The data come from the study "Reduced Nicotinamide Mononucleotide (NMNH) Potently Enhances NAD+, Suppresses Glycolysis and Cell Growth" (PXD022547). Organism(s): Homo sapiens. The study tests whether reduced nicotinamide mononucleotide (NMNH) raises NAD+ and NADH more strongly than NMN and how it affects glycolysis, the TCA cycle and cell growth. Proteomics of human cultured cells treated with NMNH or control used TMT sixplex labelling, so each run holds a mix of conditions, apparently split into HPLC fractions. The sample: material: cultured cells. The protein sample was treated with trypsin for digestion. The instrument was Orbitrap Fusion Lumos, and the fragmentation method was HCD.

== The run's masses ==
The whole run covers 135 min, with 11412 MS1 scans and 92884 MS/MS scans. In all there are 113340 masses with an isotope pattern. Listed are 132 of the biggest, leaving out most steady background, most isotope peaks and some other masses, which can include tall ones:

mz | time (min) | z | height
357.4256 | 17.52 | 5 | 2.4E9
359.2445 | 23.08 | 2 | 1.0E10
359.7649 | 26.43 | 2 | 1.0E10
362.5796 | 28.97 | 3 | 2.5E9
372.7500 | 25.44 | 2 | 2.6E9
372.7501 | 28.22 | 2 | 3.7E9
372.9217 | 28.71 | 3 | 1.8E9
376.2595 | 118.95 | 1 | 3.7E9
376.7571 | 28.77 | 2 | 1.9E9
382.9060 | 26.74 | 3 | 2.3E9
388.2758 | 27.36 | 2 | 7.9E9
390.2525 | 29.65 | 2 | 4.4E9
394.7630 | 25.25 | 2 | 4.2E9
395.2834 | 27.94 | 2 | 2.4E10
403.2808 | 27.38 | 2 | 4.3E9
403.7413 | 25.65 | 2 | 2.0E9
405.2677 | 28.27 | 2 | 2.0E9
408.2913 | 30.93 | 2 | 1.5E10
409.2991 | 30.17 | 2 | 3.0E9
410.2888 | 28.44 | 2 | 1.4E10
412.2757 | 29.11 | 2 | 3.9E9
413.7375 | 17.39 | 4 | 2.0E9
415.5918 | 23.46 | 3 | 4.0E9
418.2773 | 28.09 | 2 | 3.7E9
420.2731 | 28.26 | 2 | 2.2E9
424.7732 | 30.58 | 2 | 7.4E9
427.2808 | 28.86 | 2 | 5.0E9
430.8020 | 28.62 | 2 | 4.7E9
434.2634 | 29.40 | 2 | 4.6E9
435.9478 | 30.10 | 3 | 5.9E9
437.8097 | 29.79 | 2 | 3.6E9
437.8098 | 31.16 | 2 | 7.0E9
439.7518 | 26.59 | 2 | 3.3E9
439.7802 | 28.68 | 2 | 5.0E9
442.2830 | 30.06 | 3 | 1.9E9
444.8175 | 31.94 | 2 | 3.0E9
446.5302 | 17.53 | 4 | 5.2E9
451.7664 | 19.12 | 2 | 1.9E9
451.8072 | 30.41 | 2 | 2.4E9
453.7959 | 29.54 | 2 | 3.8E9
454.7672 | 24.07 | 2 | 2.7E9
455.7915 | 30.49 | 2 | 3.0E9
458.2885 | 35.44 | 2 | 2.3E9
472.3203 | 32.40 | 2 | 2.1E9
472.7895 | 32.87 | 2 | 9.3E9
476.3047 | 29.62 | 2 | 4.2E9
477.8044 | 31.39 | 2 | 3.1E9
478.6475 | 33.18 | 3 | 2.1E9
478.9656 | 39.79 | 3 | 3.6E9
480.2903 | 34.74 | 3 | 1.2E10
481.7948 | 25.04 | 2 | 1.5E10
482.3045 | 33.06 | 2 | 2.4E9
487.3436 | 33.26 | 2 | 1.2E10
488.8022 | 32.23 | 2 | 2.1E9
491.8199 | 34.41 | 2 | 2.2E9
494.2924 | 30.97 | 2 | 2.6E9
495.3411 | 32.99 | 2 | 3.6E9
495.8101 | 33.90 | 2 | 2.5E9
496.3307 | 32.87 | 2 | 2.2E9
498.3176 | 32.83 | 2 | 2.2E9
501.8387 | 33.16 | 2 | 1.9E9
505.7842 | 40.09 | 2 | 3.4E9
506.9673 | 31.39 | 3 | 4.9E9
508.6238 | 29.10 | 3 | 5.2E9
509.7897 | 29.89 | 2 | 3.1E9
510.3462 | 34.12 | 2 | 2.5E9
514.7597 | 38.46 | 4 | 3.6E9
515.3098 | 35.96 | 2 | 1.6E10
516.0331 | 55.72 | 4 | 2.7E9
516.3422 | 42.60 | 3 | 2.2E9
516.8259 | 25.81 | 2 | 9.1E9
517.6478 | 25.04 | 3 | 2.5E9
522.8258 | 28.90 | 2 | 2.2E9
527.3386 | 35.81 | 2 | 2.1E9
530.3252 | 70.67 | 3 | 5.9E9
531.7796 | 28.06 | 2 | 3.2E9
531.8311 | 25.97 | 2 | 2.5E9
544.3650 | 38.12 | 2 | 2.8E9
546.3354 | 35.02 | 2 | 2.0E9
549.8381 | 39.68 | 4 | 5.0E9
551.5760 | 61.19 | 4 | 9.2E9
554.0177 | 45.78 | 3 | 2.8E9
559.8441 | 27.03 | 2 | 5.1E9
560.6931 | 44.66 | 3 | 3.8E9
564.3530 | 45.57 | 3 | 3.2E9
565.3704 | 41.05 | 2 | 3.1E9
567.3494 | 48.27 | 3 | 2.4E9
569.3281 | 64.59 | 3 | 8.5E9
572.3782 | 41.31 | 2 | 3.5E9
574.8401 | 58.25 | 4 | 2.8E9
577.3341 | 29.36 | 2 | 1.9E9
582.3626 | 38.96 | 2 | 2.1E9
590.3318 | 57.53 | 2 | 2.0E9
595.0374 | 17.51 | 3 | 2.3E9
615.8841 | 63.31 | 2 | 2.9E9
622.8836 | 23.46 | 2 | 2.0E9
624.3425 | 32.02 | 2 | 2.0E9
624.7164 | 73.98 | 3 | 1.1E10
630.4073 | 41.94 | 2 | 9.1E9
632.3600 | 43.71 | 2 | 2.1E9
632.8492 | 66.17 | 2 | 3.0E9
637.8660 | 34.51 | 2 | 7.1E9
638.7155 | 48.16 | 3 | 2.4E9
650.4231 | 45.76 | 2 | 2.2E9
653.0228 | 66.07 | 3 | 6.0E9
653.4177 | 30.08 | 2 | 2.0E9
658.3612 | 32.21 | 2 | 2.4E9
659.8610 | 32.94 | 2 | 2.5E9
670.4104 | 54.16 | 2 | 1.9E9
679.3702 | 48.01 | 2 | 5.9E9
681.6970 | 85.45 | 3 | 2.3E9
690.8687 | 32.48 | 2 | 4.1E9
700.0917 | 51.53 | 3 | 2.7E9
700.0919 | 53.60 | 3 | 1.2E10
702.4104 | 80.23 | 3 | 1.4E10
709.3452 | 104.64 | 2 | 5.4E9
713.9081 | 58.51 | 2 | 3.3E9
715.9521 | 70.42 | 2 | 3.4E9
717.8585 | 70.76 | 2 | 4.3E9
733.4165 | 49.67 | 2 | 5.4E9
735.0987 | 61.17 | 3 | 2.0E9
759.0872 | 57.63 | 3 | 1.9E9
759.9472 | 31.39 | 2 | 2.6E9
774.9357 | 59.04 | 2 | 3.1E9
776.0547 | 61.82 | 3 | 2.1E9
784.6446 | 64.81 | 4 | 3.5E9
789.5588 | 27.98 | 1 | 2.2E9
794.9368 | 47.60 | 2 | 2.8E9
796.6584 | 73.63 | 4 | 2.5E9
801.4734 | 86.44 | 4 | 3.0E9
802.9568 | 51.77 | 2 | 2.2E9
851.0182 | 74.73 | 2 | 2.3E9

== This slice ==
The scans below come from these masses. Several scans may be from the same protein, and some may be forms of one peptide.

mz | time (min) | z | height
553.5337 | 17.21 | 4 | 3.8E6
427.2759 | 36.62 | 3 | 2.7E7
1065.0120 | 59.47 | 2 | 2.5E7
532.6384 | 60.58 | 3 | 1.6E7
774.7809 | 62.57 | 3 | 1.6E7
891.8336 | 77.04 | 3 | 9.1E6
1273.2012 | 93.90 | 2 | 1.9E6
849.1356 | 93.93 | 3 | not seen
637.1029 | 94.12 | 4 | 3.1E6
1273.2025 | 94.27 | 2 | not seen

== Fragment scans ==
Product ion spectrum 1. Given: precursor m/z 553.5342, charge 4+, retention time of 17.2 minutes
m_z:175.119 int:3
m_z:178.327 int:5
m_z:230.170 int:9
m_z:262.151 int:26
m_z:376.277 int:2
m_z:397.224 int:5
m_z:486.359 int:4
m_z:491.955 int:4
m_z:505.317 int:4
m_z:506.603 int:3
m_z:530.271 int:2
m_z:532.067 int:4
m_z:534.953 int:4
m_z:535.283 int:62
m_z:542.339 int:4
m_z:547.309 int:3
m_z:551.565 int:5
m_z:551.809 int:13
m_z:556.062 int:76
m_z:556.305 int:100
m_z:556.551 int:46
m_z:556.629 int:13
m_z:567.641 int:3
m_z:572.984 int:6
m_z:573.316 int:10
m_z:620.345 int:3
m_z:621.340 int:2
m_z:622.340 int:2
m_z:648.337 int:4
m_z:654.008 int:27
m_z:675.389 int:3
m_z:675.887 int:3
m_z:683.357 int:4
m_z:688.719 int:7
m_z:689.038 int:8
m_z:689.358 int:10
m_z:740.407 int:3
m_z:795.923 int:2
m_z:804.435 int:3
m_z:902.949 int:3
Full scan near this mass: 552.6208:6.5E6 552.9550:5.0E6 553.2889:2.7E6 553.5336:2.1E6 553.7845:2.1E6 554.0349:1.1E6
Peaks accounted for: no ion series assigned
Best candidate: unidentified

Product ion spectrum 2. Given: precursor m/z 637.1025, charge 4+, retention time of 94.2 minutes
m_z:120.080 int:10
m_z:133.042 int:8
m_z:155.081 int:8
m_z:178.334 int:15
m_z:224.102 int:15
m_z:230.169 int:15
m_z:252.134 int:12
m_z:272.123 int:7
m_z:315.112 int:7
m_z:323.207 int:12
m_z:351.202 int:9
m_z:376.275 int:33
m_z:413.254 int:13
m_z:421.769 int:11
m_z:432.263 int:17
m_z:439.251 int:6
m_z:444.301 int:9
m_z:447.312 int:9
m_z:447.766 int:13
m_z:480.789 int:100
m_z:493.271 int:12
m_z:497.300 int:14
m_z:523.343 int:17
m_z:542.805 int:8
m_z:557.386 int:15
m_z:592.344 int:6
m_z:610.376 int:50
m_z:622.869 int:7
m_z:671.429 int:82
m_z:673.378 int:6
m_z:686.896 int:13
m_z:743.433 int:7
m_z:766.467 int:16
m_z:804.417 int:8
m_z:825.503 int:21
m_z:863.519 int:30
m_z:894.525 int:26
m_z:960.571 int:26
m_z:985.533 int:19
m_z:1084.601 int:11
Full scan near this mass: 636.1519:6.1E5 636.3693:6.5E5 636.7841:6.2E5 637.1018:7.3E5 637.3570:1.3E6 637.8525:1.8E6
Peaks accounted for: y1+ +K(tmt) (376.275), y2+ +F (523.343), y3+ +S (610.376), y5+ +GV (766.467), y6+ +P (863.519), y6++ (432.263), y7+ +P (960.571), y7++ (480.789), b2+ +(tmt)-IT (444.301), b3+ +I (557.386), b4+ +N (671.429), b6+ +PG (825.503), b7+ +C(cam) (985.533), b8+ +V (1084.601), int(PG) (155.081), int(PPG) (252.134), int(VDG) (272.123), int(PGC(cam)) (315.112), int(PPGV) (351.202), F immonium (120.080), C(cam) immonium (133.042), tag ion (230.169)
Best candidate: (tmt)-ITINPGC(cam)VVVDGMPPGVSFK(tmt)
Estimated confidence: secure, 99%
Other possibilities: none found

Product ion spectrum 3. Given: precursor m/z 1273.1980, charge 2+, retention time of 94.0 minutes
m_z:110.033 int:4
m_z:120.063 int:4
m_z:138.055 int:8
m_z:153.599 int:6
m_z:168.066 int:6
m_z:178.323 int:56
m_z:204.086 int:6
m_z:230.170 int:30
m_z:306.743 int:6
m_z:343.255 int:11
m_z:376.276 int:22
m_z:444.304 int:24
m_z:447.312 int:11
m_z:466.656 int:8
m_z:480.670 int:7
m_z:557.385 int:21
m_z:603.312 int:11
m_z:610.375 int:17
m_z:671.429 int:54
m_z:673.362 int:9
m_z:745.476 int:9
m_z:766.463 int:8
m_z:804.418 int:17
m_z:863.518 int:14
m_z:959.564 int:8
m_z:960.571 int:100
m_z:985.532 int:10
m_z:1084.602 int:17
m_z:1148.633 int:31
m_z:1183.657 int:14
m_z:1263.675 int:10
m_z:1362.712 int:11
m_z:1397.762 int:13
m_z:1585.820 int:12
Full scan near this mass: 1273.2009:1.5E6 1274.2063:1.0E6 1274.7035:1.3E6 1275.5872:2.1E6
Same neutral mass as scan 2, at another charge and at about the same time. Shared peaks include scan 2's b4+, b7+, b8+, y1+, y3+, y5+, y6+ and y7+.
Peaks accounted for: y1+ +K(tmt) (376.276), y3+ +SF (610.375), y5+ +GV (766.463), y6+ +P (863.518), y7+ +P (960.571), y9+ +GM (1148.633), b1+ +(tmt)-I (343.255), b2+ +T (444.304), b3+ +I (557.385), b4+ +N (671.429), b7+ +PGC(cam) (985.532), b8+ +V (1084.602), b9+ +V (1183.657), b11+ +VD (1397.762), b13+ +GM (1585.820), tag ion (230.170)
Best candidate: (tmt)-ITINPGC(cam)VVVDGMPPGVSFK(tmt)
Estimated confidence: secure, 99%
Other possibilities: none found

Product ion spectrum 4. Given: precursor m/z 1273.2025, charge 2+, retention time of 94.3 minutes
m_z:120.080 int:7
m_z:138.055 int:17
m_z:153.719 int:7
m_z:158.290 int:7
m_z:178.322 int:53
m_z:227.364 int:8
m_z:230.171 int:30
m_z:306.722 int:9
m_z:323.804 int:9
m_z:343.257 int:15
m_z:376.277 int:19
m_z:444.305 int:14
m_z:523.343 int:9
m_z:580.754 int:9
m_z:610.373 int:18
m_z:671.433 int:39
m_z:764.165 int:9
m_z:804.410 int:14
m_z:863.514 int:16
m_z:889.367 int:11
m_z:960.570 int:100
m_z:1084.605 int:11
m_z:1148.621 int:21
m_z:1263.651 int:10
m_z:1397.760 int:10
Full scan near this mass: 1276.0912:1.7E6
The same precursor as scan 3 and at about the same time. Recurring here: scan 3's b4+, b8+, b11+, y1+, y3+, y6+, y7+ and y9+.
Peaks accounted for: y1+ +K(tmt) (376.277), y2+ +F (523.343), y3+ +S (610.373), y6+ +PGV (863.514), y7+ +P (960.570), y9+ +GM (1148.621), y10+ +D (1263.651), b1+ +(tmt)-I (343.257), b2+ +T (444.305), b4+ +IN (671.433), b8+ (1084.605), b11+ +VVD (1397.760), F immonium (120.080), tag ion (230.171)
Best candidate: (tmt)-ITINPGC(cam)VVVDGMPPGVSFK(tmt)
Estimated confidence: secure, 99%
Other possibilities: none found

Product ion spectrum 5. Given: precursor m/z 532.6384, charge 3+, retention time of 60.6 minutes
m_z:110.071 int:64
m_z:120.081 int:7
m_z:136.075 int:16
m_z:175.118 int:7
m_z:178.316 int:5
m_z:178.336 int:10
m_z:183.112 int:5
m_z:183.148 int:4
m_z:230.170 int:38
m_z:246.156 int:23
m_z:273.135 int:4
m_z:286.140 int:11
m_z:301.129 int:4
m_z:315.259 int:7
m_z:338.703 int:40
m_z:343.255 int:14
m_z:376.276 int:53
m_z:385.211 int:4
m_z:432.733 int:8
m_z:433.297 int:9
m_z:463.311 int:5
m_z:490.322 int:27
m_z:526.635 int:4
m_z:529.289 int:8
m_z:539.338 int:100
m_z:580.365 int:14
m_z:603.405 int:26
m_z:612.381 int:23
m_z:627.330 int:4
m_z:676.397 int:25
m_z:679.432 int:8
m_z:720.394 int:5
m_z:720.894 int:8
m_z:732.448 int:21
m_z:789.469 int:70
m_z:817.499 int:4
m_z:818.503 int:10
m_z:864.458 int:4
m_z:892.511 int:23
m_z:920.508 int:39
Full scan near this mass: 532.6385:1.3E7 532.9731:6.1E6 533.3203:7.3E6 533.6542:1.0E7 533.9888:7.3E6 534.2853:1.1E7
Peaks accounted for: y1+ +K(tmt) (376.276), y2+ +Y (539.338), y3+ +H (676.397), y3++ (338.703), y5+ +GM (864.458), y5++ (432.733), y8++ +FLE (627.330), b1+ +(tmt)-L (343.255), b2+ +F (490.322), b3+ +L (603.405), b4+ +E (732.448), b5+ +G (789.469), b6+ +M (920.508), b7++ +H (529.289), a1+ (315.259), a6+ (892.511), parent-H2O+++ (526.635), int(HY-CO) (273.135), int(HY) (301.129), H immonium (110.071), F immonium (120.081), Y immonium (136.075), tag ion (230.170)
Best candidate: (tmt)-LFLEGMHYK(tmt)
Estimated confidence: secure, 99%
Other possibilities: none found

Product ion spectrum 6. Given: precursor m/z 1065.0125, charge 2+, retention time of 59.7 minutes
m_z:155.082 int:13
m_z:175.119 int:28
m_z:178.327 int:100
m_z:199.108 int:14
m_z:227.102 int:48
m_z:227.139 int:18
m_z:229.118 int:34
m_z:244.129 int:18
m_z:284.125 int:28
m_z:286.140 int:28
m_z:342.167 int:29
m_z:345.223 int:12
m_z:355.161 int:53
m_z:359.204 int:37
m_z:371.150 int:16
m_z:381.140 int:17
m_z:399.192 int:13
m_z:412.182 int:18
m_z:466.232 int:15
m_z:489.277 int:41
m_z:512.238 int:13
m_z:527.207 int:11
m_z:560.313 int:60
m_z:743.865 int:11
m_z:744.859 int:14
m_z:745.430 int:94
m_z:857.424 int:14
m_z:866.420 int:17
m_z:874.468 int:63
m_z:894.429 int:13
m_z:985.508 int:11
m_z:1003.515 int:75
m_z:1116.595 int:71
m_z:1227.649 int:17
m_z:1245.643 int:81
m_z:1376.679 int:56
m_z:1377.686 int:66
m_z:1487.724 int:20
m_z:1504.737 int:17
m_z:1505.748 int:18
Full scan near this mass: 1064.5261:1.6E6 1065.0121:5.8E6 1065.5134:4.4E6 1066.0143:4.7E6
Peaks accounted for: no ion series assigned
Best candidate: unknown

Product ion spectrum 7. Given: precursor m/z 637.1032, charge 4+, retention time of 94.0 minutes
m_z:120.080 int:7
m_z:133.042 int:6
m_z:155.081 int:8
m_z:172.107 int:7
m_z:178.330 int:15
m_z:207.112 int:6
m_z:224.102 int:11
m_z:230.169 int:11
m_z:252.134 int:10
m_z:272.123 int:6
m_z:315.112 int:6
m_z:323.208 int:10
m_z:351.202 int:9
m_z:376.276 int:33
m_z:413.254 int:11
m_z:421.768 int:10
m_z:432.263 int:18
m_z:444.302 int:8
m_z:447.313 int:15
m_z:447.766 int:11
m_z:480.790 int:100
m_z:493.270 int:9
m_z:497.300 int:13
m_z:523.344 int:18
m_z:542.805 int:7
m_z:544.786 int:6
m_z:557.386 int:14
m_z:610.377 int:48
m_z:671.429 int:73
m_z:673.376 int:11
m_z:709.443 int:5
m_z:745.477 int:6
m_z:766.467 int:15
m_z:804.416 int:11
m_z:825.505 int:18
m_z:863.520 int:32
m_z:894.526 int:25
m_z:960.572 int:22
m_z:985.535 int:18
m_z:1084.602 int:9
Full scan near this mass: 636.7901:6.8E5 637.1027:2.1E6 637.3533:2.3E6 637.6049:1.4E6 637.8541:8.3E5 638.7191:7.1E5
The same neutral mass as scan 3, at another charge and at about the same time. Shared peaks include scan 3's b4+, b7+, b8+, y1+, y3+, y5+, y6+ and y7+.
Peaks accounted for: y1+ +K(tmt) (376.276), y2+ +F (523.344), y3+ +S (610.377), y4+ +V (709.443), y5+ +G (766.467), y6+ +P (863.520), y6++ (432.263), y7+ +P (960.572), y7++ (480.790), b2+ +(tmt)-IT (444.302), b3+ +I (557.386), b4+ +N (671.429), b6+ +PG (825.505), b7+ +C(cam) (985.535), b8+ +V (1084.602), int(PG) (155.081), int(PPG) (252.134), int(VDG) (272.123), int(PGC(cam)) (315.112), int(PPGV) (351.202), F immonium (120.080), C(cam) immonium (133.042), tag ion (230.169)
Best candidate: (tmt)-ITINPGC(cam)VVVDGMPPGVSFK(tmt)
Estimated confidence: secure, 99%
Other possibilities: none found

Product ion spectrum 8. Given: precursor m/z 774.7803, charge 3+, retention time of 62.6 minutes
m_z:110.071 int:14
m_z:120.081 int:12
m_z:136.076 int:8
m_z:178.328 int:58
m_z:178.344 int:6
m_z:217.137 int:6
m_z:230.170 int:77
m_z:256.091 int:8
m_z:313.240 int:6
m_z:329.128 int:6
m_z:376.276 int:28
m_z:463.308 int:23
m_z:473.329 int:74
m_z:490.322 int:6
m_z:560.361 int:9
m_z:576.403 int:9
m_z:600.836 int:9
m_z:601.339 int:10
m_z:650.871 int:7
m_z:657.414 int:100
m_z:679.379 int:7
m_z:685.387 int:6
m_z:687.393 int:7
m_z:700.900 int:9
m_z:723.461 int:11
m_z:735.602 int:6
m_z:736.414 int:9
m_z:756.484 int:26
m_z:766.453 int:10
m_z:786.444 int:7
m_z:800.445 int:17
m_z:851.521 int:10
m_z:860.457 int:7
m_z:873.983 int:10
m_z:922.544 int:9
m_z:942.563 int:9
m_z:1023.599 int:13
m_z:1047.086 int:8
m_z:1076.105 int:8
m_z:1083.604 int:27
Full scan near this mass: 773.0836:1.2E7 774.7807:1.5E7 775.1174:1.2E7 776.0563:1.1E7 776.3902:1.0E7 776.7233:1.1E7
Peaks accounted for: y1+ +K(tmt) (376.276), y2+ +S (463.308), y4+ +FI (723.461), y5+ +Q (851.521), y6+ +A (922.544), y7+ +T (1023.599), b6++ (600.836), b8++ +VT (700.900), b9++ +A (736.414), b10++ +Q (800.445), b11++ +F (873.983), F immonium (120.081), Y immonium (136.076), tag ion (230.170), b6++ isotope (601.339)
Best candidate: (tmt)-GYTEYK(tmt)VTAQFISK(tmt)
Estimated confidence: secure, 99%
Other possibilities: none found

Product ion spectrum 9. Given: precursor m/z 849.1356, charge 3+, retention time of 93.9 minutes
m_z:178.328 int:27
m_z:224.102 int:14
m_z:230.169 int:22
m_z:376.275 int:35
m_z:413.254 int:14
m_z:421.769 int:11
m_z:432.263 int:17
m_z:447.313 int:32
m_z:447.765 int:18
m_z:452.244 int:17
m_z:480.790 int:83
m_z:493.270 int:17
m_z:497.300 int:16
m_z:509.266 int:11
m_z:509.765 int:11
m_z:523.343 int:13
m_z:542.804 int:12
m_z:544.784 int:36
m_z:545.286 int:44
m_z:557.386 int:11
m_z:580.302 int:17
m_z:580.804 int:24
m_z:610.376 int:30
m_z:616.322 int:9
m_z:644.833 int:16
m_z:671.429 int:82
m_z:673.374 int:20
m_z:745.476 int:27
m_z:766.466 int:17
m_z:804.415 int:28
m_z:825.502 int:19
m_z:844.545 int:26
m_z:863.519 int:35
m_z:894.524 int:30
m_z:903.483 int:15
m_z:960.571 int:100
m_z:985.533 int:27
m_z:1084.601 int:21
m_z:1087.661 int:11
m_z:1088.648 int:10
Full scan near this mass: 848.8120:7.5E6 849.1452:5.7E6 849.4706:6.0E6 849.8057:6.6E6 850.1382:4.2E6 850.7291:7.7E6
The same neutral mass as scan 7, in a different charge state and at about the same time. The peaks in common include that scan's y1+, y2+, y3+, y5+, y6+, y6++, y7+ and y7++.
Peaks accounted for: y1+ +K(tmt) (376.275), y2+ +F (523.343), y3+ +S (610.376), y5+ +GV (766.466), y6+ +P (863.519), y6++ (432.263), y7+ +P (960.571), y7++ (480.790), b3+ +(tmt)-ITI (557.386), b4+ +N (671.429), b6+ +PG (825.502), b7+ +C(cam) (985.533), b8+ +V (1084.601), tag ion (230.169)
Best candidate: (tmt)-ITINPGC(cam)VVVDGMPPGVSFK(tmt)
Estimated confidence: secure, 99%
Other possibilities: none found

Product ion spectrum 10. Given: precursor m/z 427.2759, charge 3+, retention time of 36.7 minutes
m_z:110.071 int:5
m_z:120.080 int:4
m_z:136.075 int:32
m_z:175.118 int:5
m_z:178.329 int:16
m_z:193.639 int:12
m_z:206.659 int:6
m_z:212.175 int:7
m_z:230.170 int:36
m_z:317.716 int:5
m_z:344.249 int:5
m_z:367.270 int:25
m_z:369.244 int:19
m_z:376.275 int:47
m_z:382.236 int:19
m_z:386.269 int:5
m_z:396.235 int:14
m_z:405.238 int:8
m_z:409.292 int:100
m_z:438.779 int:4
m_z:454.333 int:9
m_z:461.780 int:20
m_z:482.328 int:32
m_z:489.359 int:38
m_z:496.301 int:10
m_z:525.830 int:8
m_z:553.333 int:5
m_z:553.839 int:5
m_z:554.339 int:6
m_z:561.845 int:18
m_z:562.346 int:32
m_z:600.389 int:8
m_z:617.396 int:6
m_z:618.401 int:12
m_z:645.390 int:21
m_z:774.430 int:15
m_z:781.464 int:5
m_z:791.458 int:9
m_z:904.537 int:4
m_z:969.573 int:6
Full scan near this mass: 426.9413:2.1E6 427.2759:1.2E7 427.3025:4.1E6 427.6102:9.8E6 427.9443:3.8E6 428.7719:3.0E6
Peaks accounted for: y1+ +K(tmt) (376.275), y2+ +I (489.359), y6++ (461.780), b5+ (791.458), b5++ (396.235), b6+ +I (904.537), b5-NH3+ (774.430), Y immonium (136.075), tag ion (230.170)
Best candidate: (tmt)-KYAQAIK(tmt)
Estimated confidence: outside chance, 20%
Other possibilities: K(tmt)YAQAIK(tmt) (outside chance, 10%)
Positional isomers that this scan does not fully resolve.

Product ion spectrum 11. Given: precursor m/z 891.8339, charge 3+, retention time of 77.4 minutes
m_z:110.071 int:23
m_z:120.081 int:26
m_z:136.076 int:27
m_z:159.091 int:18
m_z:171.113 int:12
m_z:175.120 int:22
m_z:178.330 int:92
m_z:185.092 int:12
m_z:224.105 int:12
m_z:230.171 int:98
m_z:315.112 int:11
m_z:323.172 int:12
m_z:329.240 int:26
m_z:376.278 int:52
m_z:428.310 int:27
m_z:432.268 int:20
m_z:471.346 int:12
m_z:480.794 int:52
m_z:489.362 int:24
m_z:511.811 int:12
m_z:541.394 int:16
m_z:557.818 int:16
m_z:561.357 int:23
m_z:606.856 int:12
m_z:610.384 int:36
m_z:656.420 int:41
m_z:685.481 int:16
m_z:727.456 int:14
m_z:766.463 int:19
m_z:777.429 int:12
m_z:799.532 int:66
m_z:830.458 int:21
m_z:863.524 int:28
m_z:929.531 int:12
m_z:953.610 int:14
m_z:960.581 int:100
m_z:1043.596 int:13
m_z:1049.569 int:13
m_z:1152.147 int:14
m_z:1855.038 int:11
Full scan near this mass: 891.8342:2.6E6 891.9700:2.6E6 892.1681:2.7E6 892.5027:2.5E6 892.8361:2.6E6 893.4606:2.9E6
Relative to scan 4, the neutral mass is about 128.09 Da heavier. Recurring here: that scan's y1+, y3+, y6+ and y7+. Moved by the same mass: that scan's b1+ to 471.346 (b2+ here), b4+ to 799.532 (b5+ here).
Peaks accounted for: y1+ +K(tmt) (376.278), y3+ +SF (610.384), y5+ +GV (766.463), y6+ +P (863.524), y6++ (432.268), y7+ +P (960.581), y7++ (480.794), b2+ +K(tmt)I (471.346), b4+ +TI (685.481), b5+ +N (799.532), b7+ +PG (953.610), b9++ +C(cam)V (606.856), int(PGC(cam)) (315.112), F immonium (120.081), tag ion (230.171)
Best candidate: K(tmt)ITINPGC(cam)VVVDGMPPGVSFK(tmt)
Estimated confidence: secure, 98%
Other possibilities: none found

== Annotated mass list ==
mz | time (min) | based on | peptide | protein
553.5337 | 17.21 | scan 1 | unassigned | -
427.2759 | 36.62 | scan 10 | (tmt)-KYAQAIK(tmt) (only a guess) | GTF2I, if the peptide is right
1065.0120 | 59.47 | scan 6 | unassigned | -
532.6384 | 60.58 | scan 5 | (tmt)-LFLEGMHYK(tmt) | RABGEF1
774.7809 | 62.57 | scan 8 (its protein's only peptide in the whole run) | (tmt)-GYTEYK(tmt)VTAQFISK(tmt) | SNX15 (rests on one peptide)
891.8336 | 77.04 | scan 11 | K(tmt)ITINPGC(cam)VVVDGMPPGVSFK(tmt) | GTF2I
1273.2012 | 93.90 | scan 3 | (tmt)-ITINPGC(cam)VVVDGMPPGVSFK(tmt) | GTF2I
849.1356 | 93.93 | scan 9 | (tmt)-ITINPGC(cam)VVVDGMPPGVSFK(tmt) | GTF2I
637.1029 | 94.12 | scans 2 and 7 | (tmt)-ITINPGC(cam)VVVDGMPPGVSFK(tmt) | GTF2I
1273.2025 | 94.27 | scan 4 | (tmt)-ITINPGC(cam)VVVDGMPPGVSFK(tmt) | GTF2I

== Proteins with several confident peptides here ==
- Scans 2, 3, 4, 7, 9 and 11: 2 peptides of General transcription factor II-I (GTF2I, P78347). These scans cover residues 896-916 of its 998 residues. Scan 10 may belong here too.